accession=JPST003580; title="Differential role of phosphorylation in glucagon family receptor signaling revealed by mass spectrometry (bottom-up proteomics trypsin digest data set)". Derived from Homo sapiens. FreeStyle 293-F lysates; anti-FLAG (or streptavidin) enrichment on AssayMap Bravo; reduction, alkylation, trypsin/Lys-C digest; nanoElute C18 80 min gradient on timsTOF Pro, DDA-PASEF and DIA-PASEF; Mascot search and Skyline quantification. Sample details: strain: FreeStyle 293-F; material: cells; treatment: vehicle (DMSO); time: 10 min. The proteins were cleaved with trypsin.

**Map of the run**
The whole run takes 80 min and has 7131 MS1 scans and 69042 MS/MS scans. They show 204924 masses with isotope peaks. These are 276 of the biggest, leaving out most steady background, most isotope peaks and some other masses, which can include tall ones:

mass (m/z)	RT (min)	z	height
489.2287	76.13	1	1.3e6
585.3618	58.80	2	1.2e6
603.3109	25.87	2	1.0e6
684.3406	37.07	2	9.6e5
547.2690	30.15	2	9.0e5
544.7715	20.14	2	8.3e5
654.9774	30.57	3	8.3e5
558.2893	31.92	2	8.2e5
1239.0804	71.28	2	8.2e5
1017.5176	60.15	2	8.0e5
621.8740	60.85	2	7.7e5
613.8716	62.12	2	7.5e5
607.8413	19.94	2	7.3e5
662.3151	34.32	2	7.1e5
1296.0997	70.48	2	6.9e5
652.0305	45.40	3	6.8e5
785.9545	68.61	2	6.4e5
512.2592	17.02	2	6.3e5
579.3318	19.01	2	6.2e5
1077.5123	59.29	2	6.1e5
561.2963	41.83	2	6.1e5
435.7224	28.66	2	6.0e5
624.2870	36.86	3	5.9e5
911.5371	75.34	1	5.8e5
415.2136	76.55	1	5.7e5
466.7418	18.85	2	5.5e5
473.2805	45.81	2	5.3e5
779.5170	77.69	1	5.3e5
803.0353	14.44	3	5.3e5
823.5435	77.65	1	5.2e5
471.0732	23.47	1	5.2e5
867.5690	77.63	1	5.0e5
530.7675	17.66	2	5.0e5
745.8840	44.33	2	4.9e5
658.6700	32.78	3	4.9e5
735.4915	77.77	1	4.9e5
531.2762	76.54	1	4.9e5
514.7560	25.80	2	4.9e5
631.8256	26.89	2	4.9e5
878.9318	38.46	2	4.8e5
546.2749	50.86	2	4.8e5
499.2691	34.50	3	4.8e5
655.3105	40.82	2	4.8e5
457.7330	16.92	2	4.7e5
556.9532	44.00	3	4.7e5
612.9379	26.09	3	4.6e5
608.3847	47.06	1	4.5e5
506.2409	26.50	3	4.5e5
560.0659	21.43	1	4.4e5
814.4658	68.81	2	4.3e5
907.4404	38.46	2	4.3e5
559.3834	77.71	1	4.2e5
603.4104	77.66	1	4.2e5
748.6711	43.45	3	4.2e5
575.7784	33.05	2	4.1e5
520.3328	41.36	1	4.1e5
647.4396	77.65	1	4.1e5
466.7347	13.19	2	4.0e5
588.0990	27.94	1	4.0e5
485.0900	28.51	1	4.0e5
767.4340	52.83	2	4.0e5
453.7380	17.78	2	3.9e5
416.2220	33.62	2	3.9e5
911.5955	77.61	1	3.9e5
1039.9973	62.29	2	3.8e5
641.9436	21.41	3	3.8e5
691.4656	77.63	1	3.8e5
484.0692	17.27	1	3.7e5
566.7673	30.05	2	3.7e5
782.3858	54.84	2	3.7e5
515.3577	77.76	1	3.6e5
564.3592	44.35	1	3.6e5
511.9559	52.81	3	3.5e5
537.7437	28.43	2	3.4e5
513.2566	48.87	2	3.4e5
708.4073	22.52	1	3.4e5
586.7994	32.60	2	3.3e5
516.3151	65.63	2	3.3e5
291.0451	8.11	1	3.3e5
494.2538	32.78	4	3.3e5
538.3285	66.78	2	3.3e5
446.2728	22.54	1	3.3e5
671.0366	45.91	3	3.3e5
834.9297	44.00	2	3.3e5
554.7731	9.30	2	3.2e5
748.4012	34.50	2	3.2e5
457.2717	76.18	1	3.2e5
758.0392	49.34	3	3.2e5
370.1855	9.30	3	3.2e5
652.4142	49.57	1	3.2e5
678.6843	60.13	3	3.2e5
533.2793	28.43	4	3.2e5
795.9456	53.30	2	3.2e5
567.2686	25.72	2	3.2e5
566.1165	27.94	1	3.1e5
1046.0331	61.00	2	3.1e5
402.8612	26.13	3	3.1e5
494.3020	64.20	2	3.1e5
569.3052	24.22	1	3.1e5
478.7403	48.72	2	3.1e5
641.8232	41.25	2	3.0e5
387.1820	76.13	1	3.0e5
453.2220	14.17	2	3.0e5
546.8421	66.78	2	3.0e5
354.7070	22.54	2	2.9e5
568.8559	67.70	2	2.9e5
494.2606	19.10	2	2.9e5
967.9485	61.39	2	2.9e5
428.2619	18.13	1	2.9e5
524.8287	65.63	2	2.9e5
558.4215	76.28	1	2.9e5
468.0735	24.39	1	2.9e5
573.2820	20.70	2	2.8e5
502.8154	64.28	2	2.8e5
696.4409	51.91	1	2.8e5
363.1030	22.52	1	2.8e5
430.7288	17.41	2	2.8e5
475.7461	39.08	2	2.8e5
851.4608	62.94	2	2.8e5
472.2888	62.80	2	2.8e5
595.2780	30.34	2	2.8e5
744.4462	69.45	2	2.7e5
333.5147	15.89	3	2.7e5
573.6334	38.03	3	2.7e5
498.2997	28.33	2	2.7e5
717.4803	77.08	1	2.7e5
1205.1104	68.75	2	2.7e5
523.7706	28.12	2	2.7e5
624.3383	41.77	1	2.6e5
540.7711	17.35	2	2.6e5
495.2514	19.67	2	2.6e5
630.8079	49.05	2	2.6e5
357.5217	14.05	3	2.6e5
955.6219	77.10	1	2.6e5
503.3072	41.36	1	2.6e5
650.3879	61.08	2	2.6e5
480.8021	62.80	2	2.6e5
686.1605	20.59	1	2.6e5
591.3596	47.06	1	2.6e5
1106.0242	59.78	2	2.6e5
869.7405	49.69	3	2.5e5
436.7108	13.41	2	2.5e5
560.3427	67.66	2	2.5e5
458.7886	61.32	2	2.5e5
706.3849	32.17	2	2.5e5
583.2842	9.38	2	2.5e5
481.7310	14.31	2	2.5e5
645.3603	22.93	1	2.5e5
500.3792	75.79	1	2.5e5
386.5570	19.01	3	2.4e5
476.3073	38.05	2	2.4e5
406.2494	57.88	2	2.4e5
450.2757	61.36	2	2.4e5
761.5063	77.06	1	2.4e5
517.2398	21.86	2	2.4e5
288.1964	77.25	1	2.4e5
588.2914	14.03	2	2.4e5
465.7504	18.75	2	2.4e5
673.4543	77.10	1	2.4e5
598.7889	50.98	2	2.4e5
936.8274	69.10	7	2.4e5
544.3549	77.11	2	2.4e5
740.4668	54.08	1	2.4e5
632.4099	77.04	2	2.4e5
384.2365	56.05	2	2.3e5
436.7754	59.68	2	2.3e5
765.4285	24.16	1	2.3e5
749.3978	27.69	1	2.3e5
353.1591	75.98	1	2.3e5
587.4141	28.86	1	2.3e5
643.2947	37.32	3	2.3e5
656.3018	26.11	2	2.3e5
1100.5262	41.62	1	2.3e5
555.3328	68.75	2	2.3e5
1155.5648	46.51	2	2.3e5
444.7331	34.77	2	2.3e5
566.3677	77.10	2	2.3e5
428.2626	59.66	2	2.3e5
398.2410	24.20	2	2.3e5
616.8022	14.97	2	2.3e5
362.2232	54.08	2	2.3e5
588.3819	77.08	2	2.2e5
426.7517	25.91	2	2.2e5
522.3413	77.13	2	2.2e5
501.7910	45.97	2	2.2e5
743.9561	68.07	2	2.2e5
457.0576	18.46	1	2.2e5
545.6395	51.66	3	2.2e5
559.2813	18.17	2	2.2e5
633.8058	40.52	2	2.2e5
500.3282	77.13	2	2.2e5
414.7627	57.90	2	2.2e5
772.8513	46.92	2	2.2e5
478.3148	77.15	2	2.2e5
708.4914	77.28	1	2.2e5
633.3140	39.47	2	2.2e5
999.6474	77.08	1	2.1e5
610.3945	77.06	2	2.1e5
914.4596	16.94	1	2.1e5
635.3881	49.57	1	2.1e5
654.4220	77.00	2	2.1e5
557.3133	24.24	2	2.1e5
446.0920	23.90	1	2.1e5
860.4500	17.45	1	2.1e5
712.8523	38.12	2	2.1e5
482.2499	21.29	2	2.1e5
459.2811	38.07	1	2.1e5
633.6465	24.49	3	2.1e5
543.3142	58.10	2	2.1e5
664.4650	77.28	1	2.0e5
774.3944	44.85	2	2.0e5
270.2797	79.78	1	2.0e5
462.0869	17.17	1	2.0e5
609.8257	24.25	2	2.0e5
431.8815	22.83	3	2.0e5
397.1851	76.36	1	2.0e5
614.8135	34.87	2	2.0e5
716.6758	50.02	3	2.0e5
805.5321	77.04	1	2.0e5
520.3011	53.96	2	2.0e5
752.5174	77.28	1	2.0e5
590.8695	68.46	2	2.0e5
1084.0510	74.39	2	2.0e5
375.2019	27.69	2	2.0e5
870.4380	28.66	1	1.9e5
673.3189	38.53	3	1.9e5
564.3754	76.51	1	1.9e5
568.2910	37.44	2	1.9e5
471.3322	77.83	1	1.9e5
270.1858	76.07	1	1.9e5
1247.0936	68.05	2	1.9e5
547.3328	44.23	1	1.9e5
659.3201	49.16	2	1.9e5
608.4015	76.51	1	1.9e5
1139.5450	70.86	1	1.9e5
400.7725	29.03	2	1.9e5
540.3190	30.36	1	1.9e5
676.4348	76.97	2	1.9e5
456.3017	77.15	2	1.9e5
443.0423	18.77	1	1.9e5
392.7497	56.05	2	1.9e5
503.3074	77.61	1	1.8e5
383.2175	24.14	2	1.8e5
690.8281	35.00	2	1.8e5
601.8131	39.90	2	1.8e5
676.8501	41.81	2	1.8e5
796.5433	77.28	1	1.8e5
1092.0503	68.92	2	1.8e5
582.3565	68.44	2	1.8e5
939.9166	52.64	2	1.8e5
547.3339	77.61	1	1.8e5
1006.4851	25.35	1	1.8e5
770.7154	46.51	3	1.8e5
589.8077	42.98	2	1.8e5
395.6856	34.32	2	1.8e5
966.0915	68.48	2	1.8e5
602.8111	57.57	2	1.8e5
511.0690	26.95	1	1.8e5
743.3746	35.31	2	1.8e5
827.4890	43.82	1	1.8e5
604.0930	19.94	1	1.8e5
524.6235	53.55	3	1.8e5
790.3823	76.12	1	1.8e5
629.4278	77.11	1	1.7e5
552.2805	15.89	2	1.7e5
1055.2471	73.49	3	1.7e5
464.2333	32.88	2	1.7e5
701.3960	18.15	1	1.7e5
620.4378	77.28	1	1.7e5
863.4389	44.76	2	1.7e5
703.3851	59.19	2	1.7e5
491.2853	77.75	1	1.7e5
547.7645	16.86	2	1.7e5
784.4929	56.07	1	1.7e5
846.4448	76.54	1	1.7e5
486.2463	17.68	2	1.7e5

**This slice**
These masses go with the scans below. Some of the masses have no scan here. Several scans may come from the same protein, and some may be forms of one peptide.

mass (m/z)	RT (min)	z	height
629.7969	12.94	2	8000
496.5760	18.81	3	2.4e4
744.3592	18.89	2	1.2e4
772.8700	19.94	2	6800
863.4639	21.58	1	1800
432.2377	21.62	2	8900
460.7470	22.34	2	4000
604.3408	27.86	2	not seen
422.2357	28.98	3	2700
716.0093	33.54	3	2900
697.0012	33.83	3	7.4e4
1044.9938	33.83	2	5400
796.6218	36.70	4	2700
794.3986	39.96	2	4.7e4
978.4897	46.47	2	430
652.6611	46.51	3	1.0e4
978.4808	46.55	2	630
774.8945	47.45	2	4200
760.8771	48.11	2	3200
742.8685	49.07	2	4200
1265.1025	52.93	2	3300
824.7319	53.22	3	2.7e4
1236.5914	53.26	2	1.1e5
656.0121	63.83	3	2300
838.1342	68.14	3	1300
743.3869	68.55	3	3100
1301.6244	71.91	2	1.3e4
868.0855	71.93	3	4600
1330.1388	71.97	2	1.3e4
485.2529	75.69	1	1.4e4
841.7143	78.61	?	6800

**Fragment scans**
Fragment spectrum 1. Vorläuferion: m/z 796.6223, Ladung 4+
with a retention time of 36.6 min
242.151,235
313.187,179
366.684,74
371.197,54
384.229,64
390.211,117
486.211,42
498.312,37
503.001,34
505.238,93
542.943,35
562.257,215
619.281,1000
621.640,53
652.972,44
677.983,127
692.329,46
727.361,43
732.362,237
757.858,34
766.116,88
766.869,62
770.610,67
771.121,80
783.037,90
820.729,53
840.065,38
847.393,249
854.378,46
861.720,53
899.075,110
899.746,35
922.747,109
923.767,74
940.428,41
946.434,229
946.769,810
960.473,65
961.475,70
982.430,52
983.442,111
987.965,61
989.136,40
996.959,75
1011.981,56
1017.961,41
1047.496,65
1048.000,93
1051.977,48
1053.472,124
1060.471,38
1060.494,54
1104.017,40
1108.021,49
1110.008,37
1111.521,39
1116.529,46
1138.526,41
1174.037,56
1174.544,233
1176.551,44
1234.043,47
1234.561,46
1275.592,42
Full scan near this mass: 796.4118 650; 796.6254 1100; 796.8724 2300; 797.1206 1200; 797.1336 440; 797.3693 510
Proposed peptides: {"LQAALDDE[+57.0215]EAGGRPAMEPGNGSLDLGGDSAGR": "25%", "LQAALDDEE[+57.0215]AGGRPAMEPGNGSLDLGGDSAGR": "25%", "LQAALDDEEAGGRPAM[+57.0215]EPGNGSLDLGGDSAGR": "10%", "LQAALDDEEAGGRPAME[+57.0215]PGNGSLDLGGDSAGR": "5%"}
The site of the modification is ambiguous.
From: Heterogeneous nuclear ribonucleoprotein U (HNRNPU, Q00839), if the peptide is right
Matched peaks, assuming the first:
390.211  y4
505.238  y5
562.257  y6
619.281  y7
732.362  y8
366.684  y8++
847.393  y9
960.473  y10
1047.496  y11
1275.592  y14
652.972  y20+++
242.151  b2
313.187  b3
384.229  b4
727.361  b7
692.329  b13++
983.442  b19++
946.434  b18-NH3++
1060.471  b21-NH3++
961.475  y10 isotope

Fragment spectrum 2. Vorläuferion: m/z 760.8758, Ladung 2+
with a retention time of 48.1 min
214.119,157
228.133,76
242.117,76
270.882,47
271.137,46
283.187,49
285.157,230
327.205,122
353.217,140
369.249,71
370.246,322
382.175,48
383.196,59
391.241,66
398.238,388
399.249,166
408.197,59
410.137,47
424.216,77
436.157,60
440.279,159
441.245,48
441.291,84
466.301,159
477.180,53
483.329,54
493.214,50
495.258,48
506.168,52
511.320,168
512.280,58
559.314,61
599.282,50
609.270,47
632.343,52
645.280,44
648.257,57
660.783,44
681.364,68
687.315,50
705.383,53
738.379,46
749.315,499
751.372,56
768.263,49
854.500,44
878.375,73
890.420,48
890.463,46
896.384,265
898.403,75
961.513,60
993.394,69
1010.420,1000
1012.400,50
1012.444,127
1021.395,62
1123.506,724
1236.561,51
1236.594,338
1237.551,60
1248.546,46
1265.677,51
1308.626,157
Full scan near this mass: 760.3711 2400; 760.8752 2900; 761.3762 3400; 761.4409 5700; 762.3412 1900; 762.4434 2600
Proposed peptides: {"AAAALINFTEDC[+57.0215]PK": "99%"}
From: Importin-5 (IPO5, O00410)
Matched peaks:
648.257  y5
749.315  y6
896.384  y7
1010.420  y8
1123.506  y9
1236.594  y10
214.119  b3
285.157  b4
398.238  b5
511.320  b6
878.375  y7-H2O
993.394  y8-NH3
370.246  a5
483.329  a6
228.133  int(IN)
327.205  int(AAAL)
369.249  int(AALI)

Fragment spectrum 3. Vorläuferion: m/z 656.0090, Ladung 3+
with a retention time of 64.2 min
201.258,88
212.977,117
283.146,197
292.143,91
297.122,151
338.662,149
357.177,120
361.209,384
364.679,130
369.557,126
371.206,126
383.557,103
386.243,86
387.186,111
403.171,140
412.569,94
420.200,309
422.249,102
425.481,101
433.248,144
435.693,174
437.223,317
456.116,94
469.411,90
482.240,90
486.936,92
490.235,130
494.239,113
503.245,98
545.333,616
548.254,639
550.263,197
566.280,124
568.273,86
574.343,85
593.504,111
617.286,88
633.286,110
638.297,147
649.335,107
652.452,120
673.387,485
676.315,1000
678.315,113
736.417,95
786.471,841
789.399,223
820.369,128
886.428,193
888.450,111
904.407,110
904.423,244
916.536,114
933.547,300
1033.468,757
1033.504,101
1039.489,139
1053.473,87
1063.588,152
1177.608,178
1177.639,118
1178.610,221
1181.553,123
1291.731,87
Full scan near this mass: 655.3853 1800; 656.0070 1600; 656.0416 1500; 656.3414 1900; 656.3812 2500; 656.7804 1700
Proposed peptides: {"[+57.0215]-HPAGQQLDEFLQLAVDK": "60%", "H[+57.0215]PAGQQLDEFLQLAVDK": "10%"}
The site of the modification is ambiguous.
From: MMS19 nucleotide excision repair protein homolog (MMS19, Q96T76), if the peptide is right
Matched peaks, assuming the first:
361.209  y3
545.333  y5
673.387  y6
786.471  y7
933.547  y8
1177.608  y10
292.143  b2
420.200  b4
548.254  b5
676.315  b6
338.662  b6++
789.399  b7
904.423  b8
1033.468  b9
886.428  b8-H2O
357.177  int(QLD)
1178.610  y10 isotope

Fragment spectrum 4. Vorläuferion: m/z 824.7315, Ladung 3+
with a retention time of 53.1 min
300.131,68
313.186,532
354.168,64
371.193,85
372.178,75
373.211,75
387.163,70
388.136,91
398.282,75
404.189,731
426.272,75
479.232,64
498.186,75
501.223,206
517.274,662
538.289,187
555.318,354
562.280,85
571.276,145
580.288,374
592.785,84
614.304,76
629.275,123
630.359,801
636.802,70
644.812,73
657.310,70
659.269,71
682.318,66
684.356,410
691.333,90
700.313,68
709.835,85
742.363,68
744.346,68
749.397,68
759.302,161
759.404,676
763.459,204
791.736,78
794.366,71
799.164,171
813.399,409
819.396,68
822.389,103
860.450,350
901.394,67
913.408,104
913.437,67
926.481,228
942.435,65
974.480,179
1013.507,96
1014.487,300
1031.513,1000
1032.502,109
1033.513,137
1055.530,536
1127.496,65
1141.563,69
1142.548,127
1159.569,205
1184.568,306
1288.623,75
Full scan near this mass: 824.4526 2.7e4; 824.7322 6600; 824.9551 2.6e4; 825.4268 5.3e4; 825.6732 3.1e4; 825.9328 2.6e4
Proposed peptides: {"IAQLEEELEEEQGNTELINDR": "99%"}
From: Myosin-9 (MYH9, P35579)
Matched peaks:
404.189  y3
517.274  y4
630.359  y5
759.404  y6
860.450  y7
974.480  y8
1031.513  y9
1159.569  y10
580.288  y10++
1288.623  y11
644.812  y11++
313.186  b3
426.272  b4
555.318  b5
684.356  b6
813.399  b7
926.481  b8
1055.530  b9
1184.568  b10
387.163  y3-NH3
742.363  y6-NH3
371.193  y6-H2O++
479.232  y8-NH3++
1013.507  y9-H2O
1014.487  y9-NH3
1141.563  y10-H2O
1142.548  y10-NH3
571.276  y10-H2O++
538.289  b5-NH3
300.131  int(QGN)
354.168  int(LEE-H2O)
372.178  int(LEE)
388.136  int(EEE)
501.223  int(LEEE)

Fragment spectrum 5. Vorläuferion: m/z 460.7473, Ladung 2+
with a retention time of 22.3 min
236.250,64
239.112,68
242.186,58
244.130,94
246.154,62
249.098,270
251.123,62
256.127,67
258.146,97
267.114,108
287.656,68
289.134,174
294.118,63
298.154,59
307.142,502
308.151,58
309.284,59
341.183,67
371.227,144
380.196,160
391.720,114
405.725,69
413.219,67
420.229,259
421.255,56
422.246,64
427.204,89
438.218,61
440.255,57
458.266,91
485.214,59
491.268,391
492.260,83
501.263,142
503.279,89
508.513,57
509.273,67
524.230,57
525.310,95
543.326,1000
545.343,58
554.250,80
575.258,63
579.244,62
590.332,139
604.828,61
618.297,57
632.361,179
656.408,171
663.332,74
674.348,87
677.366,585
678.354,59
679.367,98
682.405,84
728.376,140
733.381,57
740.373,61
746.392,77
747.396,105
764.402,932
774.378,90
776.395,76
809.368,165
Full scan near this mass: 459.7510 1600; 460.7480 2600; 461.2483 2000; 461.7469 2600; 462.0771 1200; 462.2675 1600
Proposed peptides: {"[+57.0215]-VSSVALC[+57.0215]K": "90%"}
From: Importin-9 (IPO9, Q96P70)
Matched peaks:
307.142  y2
420.229  y3
491.268  y4
590.332  y5
677.366  y6
764.402  y7
244.130  b2
501.263  b5
774.378  b7
289.134  y2-H2O
746.392  y7-H2O
258.146  int(SVA)
371.227  int(SVAL)

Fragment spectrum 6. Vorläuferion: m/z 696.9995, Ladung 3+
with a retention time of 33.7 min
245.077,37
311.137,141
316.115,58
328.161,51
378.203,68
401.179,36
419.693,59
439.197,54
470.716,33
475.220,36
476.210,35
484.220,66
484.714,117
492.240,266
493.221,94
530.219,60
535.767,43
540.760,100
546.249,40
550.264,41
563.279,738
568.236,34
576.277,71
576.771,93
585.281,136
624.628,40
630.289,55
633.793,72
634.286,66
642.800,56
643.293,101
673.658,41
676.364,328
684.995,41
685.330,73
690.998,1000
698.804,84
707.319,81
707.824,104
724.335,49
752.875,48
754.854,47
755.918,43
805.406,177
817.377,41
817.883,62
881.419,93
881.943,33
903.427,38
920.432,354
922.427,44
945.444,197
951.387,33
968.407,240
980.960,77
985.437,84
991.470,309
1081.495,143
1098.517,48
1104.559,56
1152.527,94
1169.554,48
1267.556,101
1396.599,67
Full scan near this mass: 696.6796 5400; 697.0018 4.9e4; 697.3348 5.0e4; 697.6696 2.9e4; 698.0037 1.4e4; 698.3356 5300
Proposed peptides: {"QAQQERDELADEIANSSGK": "99%"}
From: Myosin-9 (MYH9, P35579)
Matched peaks:
378.203  y4
492.240  y5
563.279  y6
676.364  y7
805.406  y8
920.432  y9
991.470  y10
1104.559  y11
752.875  y14++
817.377  y15++
881.419  y16++
945.444  y17++
980.960  y18++
328.161  b3
985.437  b8
493.221  b8++
1098.517  b9
1169.554  b10
585.281  b10++
642.800  b11++
707.319  b12++
475.220  y5-NH3
546.249  y6-NH3
311.137  b3-NH3
439.197  b4-NH3
568.236  b5-NH3
724.335  b6-NH3
419.693  b7-H2O++
968.407  b8-NH3
484.220  b8-H2O++
484.714  b8-NH3++
1081.495  b9-NH3
540.760  b9-H2O++
1152.527  b10-NH3
576.277  b10-H2O++
576.771  b10-NH3++
1267.556  b11-NH3
633.793  b11-H2O++
634.286  b11-NH3++
1396.599  b12-NH3
698.804  b12-NH3++
754.854  b13-H2O++
690.998  parent-H2O+++
245.077  int(DE)
316.115  int(ADE)
401.179  int(ERD)
530.219  int(ERDE)
707.824  b12++ isotope
817.883  y15++ isotope

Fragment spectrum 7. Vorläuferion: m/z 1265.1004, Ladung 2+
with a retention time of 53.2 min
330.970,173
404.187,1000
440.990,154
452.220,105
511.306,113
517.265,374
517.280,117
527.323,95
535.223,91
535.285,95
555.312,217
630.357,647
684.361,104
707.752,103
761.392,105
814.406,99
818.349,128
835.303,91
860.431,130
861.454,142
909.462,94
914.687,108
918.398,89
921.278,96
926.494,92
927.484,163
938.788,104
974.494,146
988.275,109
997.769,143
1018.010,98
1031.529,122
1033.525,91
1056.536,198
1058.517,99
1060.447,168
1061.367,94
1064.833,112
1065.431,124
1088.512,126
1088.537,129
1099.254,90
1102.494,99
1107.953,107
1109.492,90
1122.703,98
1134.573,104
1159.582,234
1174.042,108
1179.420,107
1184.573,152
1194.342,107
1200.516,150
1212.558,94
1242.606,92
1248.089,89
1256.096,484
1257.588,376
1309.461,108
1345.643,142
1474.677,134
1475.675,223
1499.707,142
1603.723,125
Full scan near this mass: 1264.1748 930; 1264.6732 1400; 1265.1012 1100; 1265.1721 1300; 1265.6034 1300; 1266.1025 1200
Against scan 4, this peptide measures about 57.01 Da heavier. The peaks in common include scan 4's b10, y3, y4, y5, y7, y8, y9 and y10. Moved by the same mass: scan 4's y11 to 1345.643.
Proposed peptides: {"IAQLEEELEEE[+57.0215]QGNTELINDR": "85%"}
From: Myosin-9 (MYH9, P35579)
Matched peaks:
404.187  y3
517.280  y4
630.357  y5
860.431  y7
974.494  y8
1031.529  y9
1159.582  y10
1345.643  y11
1474.677  y12
1603.723  y13
555.312  b5
684.361  b6
926.494  b8
1184.573  b10
909.462  b8-NH3
527.323  a5
1256.096  parent-H2O++
1475.675  y12 isotope

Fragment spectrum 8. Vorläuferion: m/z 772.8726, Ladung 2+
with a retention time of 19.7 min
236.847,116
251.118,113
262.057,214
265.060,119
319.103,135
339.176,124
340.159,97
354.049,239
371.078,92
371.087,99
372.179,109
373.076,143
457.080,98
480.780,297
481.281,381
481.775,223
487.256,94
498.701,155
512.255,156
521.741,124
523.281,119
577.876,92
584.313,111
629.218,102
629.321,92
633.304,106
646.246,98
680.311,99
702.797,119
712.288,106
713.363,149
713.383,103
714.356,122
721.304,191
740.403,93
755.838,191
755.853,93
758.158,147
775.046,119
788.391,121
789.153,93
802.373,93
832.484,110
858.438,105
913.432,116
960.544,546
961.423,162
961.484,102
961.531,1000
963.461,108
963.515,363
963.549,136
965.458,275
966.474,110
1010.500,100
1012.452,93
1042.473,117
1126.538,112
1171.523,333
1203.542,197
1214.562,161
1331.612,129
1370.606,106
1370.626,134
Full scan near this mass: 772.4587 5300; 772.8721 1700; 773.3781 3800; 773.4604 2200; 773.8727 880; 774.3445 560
Proposed peptides: {"[+57.0215]-RQLEEAEEEAQR": "60%"}
From: Myosin-9 (MYH9, P35579), if the peptide is right
Matched peaks:
961.423  y8
1203.542  y10
1331.612  y11
584.313  b4
713.363  b5
913.432  b7
1042.473  b8
521.741  b8++
1171.523  b9
1370.626  b11

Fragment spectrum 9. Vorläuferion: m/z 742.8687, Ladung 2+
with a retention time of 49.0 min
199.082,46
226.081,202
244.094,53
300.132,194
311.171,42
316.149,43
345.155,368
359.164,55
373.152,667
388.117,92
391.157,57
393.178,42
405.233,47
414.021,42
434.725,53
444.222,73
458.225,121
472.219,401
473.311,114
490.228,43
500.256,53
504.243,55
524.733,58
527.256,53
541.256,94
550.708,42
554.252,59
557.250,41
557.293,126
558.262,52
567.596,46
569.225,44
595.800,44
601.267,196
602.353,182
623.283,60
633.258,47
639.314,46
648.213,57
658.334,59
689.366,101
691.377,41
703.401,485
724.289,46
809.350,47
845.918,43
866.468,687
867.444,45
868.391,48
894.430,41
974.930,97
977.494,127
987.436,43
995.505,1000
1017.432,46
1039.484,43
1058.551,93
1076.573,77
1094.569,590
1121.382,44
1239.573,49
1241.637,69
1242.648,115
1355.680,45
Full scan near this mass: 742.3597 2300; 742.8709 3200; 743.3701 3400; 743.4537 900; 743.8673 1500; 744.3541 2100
Proposed peptides: {"E[+57.0215]GFVEYTEQVVK": "25%", "[+57.0215]-EGFVEYTEQVVK": "15%"}
The site of the modification is ambiguous.
From: Importin-5 (IPO5, O00410) (or a close relative), if the peptide is right
Matched peaks, assuming the first:
473.311  y4
602.353  y5
703.401  y6
866.468  y7
995.505  y8
1094.569  y9
1241.637  y10
244.094  b2
391.157  b3
490.228  b4
1239.573  b10
977.494  y8-H2O
1076.573  y9-H2O
226.081  b2-H2O
373.152  b3-H2O
472.219  b4-H2O
601.267  b5-H2O
458.225  int(TEQV)

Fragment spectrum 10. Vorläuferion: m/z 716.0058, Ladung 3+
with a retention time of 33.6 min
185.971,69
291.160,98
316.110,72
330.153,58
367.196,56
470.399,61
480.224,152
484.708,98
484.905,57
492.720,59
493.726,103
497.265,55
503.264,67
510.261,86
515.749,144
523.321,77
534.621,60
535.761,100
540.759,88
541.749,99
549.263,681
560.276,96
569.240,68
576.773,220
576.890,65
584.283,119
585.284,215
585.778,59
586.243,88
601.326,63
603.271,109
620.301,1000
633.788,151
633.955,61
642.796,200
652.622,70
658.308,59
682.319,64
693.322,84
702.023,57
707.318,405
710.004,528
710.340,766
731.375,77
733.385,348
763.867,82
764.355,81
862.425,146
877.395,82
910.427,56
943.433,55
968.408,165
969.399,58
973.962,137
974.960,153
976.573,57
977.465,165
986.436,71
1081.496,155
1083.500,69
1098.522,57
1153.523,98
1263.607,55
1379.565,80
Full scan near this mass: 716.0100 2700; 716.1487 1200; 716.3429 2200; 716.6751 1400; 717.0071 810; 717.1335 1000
Proposed peptides: unassigned

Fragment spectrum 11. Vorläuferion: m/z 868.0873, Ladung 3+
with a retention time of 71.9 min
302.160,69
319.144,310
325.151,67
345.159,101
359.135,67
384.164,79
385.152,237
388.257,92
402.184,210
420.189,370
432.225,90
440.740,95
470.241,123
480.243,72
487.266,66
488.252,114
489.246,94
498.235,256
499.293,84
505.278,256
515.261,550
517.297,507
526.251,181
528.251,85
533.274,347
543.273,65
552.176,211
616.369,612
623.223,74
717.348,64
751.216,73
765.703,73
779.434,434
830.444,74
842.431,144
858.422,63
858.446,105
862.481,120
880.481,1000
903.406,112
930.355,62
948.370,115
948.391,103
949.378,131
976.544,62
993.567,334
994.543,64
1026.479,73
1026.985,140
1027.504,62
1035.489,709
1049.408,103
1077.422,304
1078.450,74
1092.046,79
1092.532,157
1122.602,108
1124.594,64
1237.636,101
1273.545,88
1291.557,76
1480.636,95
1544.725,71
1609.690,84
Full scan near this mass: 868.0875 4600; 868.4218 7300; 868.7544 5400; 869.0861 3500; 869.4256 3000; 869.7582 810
Proposed peptides: {"GNFTLPEVAEC[+57.0215]FDEITYVELQK": "99%"}
From: Heterogeneous nuclear ribonucleoprotein U (HNRNPU, Q00839)
Matched peaks:
388.257  y3
517.297  y4
616.369  y5
779.434  y6
880.481  y7
440.740  y7++
993.567  y8
1122.602  y9
1237.636  y10
1544.725  y12
1035.489  y17++
1092.046  y18++
319.144  b3
420.189  b4
533.274  b5
858.446  b8
1480.636  b13
1609.690  b14
499.293  y4-H2O
862.481  y7-H2O
432.225  y7-NH3++
976.544  y8-NH3
1026.479  y17-H2O++
1026.985  y17-NH3++
402.184  b4-H2O
515.261  b5-H2O
505.278  a5
830.444  a8
526.251  int(PEVAE)
552.176  int(EC[+57.0215]FD)

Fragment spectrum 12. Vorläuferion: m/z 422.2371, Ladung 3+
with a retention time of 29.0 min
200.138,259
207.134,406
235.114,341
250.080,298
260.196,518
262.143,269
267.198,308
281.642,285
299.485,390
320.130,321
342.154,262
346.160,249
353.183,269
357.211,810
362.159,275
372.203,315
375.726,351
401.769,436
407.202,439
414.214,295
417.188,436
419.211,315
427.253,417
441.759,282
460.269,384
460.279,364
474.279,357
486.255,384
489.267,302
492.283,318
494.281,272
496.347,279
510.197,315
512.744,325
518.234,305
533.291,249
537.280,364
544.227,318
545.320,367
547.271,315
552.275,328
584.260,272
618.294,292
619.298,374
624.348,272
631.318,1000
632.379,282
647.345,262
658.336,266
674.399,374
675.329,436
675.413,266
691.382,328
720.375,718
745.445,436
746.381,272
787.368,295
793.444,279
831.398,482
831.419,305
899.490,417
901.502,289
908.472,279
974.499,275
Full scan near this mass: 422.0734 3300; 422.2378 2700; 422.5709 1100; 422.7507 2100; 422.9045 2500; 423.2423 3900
Proposed peptides: {"[+57.0215]-VEPHATIAEIK": "30%"}
From: Very-long-chain enoyl-CoA reductase (TECR, Q9NZ01), if the peptide is right
Matched peaks:
260.196  y2
460.279  y4
674.399  y6
745.445  y7
441.759  y8++

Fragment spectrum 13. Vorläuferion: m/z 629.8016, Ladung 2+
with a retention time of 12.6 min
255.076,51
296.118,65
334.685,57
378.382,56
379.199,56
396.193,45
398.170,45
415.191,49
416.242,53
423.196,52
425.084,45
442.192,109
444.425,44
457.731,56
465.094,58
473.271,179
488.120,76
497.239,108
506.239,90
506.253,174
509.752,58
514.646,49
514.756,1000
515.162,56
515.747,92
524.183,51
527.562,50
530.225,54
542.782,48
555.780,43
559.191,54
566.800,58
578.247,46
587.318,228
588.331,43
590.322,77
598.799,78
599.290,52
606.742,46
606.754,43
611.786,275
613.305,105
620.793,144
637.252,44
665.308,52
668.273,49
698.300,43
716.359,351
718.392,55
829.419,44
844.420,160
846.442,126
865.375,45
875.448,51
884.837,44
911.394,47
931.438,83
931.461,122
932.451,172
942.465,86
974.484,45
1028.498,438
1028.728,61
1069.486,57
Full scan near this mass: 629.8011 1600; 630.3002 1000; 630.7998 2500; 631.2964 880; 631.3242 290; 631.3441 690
Proposed peptides: {"ETPSQENGPTAK": "99%"}
From: Protein phosphatase 1G (PPM1G, O15355)
Matched peaks:
416.242  y4
473.271  y5
587.318  y6
716.359  y7
844.420  y8
931.438  y9
1028.498  y10
514.756  y10++
415.191  b4
506.239  y10-NH3++
620.793  parent-H2O++
398.170  int(ENGP)
442.192  int(PSQE)

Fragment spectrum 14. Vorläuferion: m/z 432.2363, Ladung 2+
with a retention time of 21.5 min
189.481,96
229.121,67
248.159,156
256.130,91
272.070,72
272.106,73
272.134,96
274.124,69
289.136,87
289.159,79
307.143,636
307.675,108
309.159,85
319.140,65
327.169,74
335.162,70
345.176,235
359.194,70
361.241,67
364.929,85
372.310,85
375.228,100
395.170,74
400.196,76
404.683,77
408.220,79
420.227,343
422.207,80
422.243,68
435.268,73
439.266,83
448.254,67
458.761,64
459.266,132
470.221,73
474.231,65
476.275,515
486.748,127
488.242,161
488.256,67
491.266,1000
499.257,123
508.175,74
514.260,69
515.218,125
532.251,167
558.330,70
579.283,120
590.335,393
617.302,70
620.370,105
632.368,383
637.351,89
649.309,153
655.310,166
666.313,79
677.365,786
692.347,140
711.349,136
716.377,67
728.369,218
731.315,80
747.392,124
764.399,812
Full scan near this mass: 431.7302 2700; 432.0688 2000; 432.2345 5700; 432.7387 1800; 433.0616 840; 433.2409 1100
Relative to scan 5, this peptide measures about 57.02 Da lighter. The peaks in common include scan 5's y2, y3, y4, y5, y6 and y7.
Proposed peptides: {"VSSVALC[+57.0215]K": "99%"}
From: Importin-9 (IPO9, Q96P70)
Matched peaks:
307.143  y2
420.227  y3
491.266  y4
590.335  y5
677.365  y6
764.399  y7
256.130  b3-H2O
345.176  int(SSVA)

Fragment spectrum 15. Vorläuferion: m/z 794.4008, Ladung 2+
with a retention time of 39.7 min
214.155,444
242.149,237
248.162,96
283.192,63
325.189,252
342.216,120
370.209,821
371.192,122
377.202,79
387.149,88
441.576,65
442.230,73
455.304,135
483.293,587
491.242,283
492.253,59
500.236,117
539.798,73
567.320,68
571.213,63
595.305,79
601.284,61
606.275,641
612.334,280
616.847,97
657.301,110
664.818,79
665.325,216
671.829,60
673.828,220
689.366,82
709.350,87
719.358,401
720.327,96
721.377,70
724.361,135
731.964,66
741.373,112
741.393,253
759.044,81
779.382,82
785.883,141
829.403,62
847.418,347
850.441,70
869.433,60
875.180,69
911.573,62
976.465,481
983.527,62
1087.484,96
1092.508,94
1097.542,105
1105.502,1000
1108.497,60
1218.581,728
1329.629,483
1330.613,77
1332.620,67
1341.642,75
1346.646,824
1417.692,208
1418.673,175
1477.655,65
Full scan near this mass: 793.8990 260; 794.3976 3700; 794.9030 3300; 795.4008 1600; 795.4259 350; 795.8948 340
Proposed peptides: {"[+57.0215]-IAQLEEQLDNETK": "85%"}
From: Myosin-9 (MYH9, P35579)
Matched peaks:
248.162  y2
377.202  y3
491.242  y4
606.275  y5
719.358  y6
847.418  y7
976.465  y8
1105.502  y9
1218.581  y10
1346.646  y11
673.828  y11++
1417.692  y12
709.350  y12++
242.149  b2
370.209  b3
483.293  b4
612.334  b5
741.373  b6
869.433  b7
1097.542  b9
829.403  y7-H2O
1087.484  y9-H2O
601.284  y10-NH3++
1329.629  y11-NH3
664.818  y11-H2O++
595.305  b5-NH3
724.361  b6-NH3
214.155  a2
342.216  a3
785.883  parent-NH3++
371.192  int(QLE)
387.149  int(EEQ)
442.230  int(AQLE)
500.236  int(QLEE)

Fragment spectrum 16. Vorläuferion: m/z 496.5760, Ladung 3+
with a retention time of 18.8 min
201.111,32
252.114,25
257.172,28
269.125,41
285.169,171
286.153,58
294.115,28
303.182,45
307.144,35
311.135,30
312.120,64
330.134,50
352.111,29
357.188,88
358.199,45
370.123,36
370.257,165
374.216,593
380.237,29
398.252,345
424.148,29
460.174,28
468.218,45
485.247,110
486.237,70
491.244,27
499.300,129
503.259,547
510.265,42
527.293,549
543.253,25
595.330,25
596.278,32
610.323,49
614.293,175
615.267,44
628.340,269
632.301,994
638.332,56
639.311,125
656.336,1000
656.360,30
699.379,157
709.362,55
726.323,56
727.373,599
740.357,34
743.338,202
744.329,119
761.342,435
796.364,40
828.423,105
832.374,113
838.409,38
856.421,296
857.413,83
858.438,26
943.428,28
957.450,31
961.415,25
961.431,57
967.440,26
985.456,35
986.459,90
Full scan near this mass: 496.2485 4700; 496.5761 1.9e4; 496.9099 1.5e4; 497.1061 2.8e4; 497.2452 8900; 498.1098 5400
Proposed peptides: {"RQLEEAEEEAQR": "99%"}
From: Myosin-9 (MYH9, P35579)
Matched peaks:
303.182  y2
374.216  y3
503.259  y4
632.301  y5
761.342  y6
832.374  y7
961.415  y8
285.169  b2
398.252  b3
527.293  b4
656.336  b5
727.373  b6
856.421  b7
985.456  b8
286.153  y2-NH3
357.188  y3-NH3
485.247  y4-H2O
486.237  y4-NH3
614.293  y5-H2O
615.267  y5-NH3
743.338  y6-H2O
744.329  y6-NH3
943.428  y8-H2O
380.237  b3-H2O
510.265  b4-NH3
638.332  b5-H2O
639.311  b5-NH3
709.362  b6-H2O
838.409  b7-H2O
967.440  b8-H2O
257.172  a2
370.257  a3
499.300  a4
628.340  a5
699.379  a6
828.423  a7

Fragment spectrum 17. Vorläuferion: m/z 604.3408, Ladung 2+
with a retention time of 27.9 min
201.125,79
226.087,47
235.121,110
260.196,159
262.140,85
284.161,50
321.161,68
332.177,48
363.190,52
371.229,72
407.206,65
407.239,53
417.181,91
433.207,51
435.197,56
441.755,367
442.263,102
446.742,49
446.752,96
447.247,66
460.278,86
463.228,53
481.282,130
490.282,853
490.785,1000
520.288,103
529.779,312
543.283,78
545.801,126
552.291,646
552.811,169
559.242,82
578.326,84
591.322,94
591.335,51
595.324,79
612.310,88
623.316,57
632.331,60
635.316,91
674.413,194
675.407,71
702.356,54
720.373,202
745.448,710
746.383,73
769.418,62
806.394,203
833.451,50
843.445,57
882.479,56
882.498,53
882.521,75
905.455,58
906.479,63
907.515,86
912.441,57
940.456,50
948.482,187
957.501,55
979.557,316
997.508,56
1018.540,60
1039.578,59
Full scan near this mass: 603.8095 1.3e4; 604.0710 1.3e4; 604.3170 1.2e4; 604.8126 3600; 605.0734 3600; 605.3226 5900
Proposed peptides: {"VEPHATIAEIK": "99%"}
From: Very-long-chain enoyl-CoA reductase (TECR, Q9NZ01)
Matched peaks:
260.196  y2
460.278  y4
674.413  y6
745.448  y7
882.498  y8
441.755  y8++
979.557  y9
490.282  y9++
463.228  b4
635.316  b6
948.482  b9
371.229  y3-H2O
442.263  y4-H2O
481.282  y9-H2O++
545.801  y10-H2O++
201.125  a2
595.324  parent-H2O++
235.121  int(PH)
407.206  int(PHAT)
435.197  int(EPHA)
520.288  int(PHATI)
591.322  int(PHATIA)
490.785  y9++ isotope

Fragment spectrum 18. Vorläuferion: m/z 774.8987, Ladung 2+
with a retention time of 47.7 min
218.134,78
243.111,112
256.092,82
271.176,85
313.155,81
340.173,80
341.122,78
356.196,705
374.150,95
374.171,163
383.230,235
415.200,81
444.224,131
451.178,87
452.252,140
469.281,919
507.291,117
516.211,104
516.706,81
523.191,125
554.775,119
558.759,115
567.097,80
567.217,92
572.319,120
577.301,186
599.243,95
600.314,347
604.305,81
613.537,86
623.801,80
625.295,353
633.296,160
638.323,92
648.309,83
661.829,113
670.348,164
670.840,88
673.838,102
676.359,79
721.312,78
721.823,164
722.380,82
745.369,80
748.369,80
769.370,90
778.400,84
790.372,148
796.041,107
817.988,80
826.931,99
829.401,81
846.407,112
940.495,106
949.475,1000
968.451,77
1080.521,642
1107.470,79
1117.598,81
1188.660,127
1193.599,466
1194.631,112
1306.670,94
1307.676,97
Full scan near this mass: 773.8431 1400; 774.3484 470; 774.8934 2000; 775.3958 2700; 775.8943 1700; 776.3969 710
Proposed peptides: {"[+57.0215]-GQILMPNIGYGSNK": "40%"}
From: Large ribosomal subunit protein eL32 (RPL32, P62910), if the peptide is right
Matched peaks:
625.295  y6
949.475  y9
1080.521  y10
1193.599  y11
1306.670  y12
243.111  b2
356.196  b3
469.281  b4
600.314  b5
452.252  b4-NH3
572.319  a5
1307.676  y12 isotope

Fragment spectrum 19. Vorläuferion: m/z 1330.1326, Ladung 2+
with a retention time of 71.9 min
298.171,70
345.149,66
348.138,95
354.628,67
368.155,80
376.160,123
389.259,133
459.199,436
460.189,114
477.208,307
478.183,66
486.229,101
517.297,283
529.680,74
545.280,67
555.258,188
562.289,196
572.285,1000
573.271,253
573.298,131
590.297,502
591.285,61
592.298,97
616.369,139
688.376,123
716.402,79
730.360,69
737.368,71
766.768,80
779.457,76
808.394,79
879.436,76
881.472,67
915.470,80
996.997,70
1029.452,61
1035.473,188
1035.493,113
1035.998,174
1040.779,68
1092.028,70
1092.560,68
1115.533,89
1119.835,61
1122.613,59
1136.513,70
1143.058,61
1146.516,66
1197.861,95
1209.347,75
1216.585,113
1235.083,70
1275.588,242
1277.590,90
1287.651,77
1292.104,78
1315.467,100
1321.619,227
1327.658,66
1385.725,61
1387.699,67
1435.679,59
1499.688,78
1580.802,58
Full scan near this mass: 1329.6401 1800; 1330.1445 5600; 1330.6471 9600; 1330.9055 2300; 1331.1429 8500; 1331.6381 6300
Proposed peptides: {"[+57.0215]-GNFTLPEVAEC[+57.0215]FDEITYVELQK": "40%"}
From: Heterogeneous nuclear ribonucleoprotein U (HNRNPU, Q00839), if the peptide is right
Matched peaks:
517.297  y4
616.369  y5
1122.613  y9
1035.493  y17++
1092.028  y18++
376.160  b3
477.208  b4
590.297  b5
915.470  b8
1115.533  b10
1275.588  b11
459.199  b4-H2O
460.189  b4-NH3
572.285  b5-H2O
573.271  b5-NH3
1321.619  parent-NH3++
1035.998  y17++ isotope

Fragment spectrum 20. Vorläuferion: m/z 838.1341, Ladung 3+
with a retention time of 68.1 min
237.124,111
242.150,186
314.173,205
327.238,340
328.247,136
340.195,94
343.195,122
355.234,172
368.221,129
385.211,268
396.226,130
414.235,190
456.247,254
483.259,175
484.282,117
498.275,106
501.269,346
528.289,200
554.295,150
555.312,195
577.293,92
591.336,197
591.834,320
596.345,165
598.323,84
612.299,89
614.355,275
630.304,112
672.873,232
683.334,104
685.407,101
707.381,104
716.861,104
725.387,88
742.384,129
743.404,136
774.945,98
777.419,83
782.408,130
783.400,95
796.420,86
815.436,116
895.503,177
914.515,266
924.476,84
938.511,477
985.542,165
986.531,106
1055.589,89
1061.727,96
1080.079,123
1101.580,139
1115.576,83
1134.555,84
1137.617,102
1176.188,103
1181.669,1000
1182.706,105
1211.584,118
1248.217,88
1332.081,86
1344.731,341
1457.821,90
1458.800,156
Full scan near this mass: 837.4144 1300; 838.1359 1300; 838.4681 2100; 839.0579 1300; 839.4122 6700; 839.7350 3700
Proposed peptides: {"VAALEASGTLAALYPVAFSSHLVPK": "90%"}
From: MMS19 nucleotide excision repair protein homolog (MMS19, Q96T76)
Matched peaks:
914.515  y8
985.542  y9
1181.669  y11
591.336  y11++
1344.731  y12
672.873  y12++
1457.821  y13
242.150  b3
355.234  b4
484.282  b5
555.312  b6
1055.589  b12
782.408  b9-H2O
895.503  b10-H2O
327.238  a4
314.173  int(ALE)
343.195  int(GTLA)
385.211  int(AALE)

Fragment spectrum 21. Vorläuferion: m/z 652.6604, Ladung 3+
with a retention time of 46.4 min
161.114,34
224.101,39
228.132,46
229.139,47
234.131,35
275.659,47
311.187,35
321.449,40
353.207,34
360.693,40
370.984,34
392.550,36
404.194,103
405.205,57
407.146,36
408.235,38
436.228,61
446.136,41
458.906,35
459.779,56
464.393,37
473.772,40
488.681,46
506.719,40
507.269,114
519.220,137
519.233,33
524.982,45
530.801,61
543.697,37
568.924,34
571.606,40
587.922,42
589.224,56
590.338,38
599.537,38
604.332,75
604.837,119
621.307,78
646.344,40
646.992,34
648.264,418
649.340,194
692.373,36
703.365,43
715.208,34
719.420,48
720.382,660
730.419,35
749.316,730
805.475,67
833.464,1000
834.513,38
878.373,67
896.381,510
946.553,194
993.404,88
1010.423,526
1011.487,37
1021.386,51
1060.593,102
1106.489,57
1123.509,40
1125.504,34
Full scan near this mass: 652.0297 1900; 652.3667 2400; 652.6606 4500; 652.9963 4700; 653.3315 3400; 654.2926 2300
Relative to scan 2, this peptide measures about 435.22 Da heavier. Shared peaks include scan 2's y5, y6, y7, y8 and y9. Moved by the same mass: scan 2's b3 to 649.340 (b7 here), b4 to 720.382 (b8 here), b5 to 833.464 (b9 here), b6 to 946.553 (b10 here).
Proposed peptides: {"VQAHAAAALINFTEDC[+57.0215]PK": "99%"}
From: Importin-5 (IPO5, O00410)
Matched peaks:
404.194  y3
519.220  y4
648.264  y5
749.316  y6
896.381  y7
1010.423  y8
1123.509  y9
228.132  b2
436.228  b4
507.269  b5
649.340  b7
720.382  b8
360.693  b8++
833.464  b9
946.553  b10
473.772  b10++
1060.593  b11
530.801  b11++
604.332  b12++
878.373  y7-H2O
993.404  y8-NH3
1106.489  y9-NH3
703.365  b8-NH3
408.235  b9-H2O++
646.344  b13-NH3++
646.992  parent-NH3+++

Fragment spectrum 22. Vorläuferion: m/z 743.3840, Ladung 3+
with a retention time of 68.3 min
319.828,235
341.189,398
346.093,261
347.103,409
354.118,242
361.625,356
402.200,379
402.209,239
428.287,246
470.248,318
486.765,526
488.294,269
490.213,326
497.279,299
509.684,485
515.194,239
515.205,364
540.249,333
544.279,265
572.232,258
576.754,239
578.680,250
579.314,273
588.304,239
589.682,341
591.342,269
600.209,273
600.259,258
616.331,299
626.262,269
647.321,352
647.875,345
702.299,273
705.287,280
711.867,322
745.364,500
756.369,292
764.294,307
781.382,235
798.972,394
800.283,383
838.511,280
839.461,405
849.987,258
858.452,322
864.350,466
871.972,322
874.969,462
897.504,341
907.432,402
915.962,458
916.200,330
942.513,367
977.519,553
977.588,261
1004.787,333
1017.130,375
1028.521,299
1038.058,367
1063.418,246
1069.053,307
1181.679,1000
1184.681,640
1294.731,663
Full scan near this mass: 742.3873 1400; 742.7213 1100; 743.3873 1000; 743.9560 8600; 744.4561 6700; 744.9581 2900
Proposed peptides: {"AC[+57.0215]DSVTSNVLPLLLEQFH[+57.0215]K": "40%"}
From: MMS19 nucleotide excision repair protein homolog (MMS19, Q96T76), if the peptide is right
Matched peaks:
341.189  y2
616.331  y4
745.364  y5
858.452  y6
1181.679  y9
591.342  y9++
1294.731  y10
647.875  y10++
347.103  b3
839.461  y14-H2O++
515.194  b5-H2O
402.200  int(VTSN)

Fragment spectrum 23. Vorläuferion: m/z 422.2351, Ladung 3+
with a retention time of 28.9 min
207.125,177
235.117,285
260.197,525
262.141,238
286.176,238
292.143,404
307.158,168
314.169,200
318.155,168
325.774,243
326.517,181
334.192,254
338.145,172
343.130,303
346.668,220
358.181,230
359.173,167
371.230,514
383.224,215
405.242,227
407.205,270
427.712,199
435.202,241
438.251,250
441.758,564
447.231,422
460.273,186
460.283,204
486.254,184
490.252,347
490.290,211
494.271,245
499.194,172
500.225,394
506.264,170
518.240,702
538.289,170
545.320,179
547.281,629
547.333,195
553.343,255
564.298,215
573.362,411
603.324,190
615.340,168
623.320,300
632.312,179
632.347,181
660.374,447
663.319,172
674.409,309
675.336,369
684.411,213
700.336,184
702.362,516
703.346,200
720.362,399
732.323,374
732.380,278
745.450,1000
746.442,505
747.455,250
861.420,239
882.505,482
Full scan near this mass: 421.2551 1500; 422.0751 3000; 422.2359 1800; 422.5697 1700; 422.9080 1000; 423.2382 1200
Compared with scan 17, the neutral mass is about 57.02 Da heavier. Shared peaks include that scan's y2, y4, y6, y7, y8, y8++ and y9++.
Proposed peptides: {"[+57.0215]-VEPHATIAEIK": "65%", "VE[+57.0215]PHATIAEIK": "5%"}
The site of the modification is ambiguous.
From: Very-long-chain enoyl-CoA reductase (TECR, Q9NZ01), if the peptide is right
Matched peaks, assuming the first:
260.197  y2
460.273  y4
573.362  y5
674.409  y6
745.450  y7
882.505  y8
441.758  y8++
490.290  y9++
346.668  b6++
371.230  y3-H2O
286.176  int(ATI)
314.169  int(IAE)
407.205  int(PHAT)
435.202  int(EPHA)

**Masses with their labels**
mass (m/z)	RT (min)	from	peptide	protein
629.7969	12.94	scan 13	ETPSQENGPTAK	PPM1G
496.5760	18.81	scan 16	RQLEEAEEEAQR	MYH9
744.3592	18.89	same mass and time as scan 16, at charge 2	RQLEEAEEEAQR	MYH9
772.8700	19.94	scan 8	[+57.0215]-RQLEEAEEEAQR (uncertain)	MYH9, if the peptide is right
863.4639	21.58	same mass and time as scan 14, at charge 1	VSSVALC[+57.0215]K	IPO9
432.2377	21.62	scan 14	VSSVALC[+57.0215]K	IPO9
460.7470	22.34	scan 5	[+57.0215]-VSSVALC[+57.0215]K	IPO9
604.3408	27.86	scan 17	VEPHATIAEIK	TECR
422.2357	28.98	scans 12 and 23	[+57.0215]-VEPHATIAEIK (uncertain)	TECR, if the peptide is right
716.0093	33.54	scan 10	no label	-
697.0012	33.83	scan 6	QAQQERDELADEIANSSGK	MYH9
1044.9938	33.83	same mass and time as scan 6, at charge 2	QAQQERDELADEIANSSGK	MYH9
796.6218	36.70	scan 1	LQAALDDE[+57.0215]EAGGRPAMEPGNGSLDLGGDSAGR (only a guess)	HNRNPU, if the peptide is right
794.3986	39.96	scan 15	[+57.0215]-IAQLEEQLDNETK	MYH9
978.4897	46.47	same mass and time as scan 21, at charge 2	VQAHAAAALINFTEDC[+57.0215]PK	IPO5
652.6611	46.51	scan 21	VQAHAAAALINFTEDC[+57.0215]PK	IPO5
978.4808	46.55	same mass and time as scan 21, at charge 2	VQAHAAAALINFTEDC[+57.0215]PK	IPO5
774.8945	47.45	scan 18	[+57.0215]-GQILMPNIGYGSNK (only a guess)	RPL32, if the peptide is right
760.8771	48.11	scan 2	AAAALINFTEDC[+57.0215]PK	IPO5
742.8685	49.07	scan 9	E[+57.0215]GFVEYTEQVVK (only a guess)	IPO5 (or a close relative), if the peptide is right
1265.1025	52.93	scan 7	IAQLEEELEEE[+57.0215]QGNTELINDR	MYH9
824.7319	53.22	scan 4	IAQLEEELEEEQGNTELINDR	MYH9
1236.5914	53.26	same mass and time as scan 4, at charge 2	IAQLEEELEEEQGNTELINDR	MYH9
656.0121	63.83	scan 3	[+57.0215]-HPAGQQLDEFLQLAVDK (uncertain)	MMS19, if the peptide is right
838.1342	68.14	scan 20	VAALEASGTLAALYPVAFSSHLVPK	MMS19
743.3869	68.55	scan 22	AC[+57.0215]DSVTSNVLPLLLEQFH[+57.0215]K (only a guess)	MMS19, if the peptide is right
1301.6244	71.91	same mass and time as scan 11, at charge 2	GNFTLPEVAEC[+57.0215]FDEITYVELQK	HNRNPU
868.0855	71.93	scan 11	GNFTLPEVAEC[+57.0215]FDEITYVELQK	HNRNPU
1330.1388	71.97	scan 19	[+57.0215]-GNFTLPEVAEC[+57.0215]FDEITYVELQK (only a guess)	HNRNPU, if the peptide is right
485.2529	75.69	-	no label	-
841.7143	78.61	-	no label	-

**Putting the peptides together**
- Scans 2 and 21: 2 peptides of Importin-5 (IPO5, O00410). These scans cover residues 458-475 of its 1097 residues. Scan 9 may belong here too.
- Scans 4, 6, 7, 15 and 16: 4 peptides of Myosin-9 (MYH9, P35579). These scans cover residues 1698-1716, 1731-1751, 1816-1828 and 1877-1888 of its 1960 residues. Scan 8 may belong here too.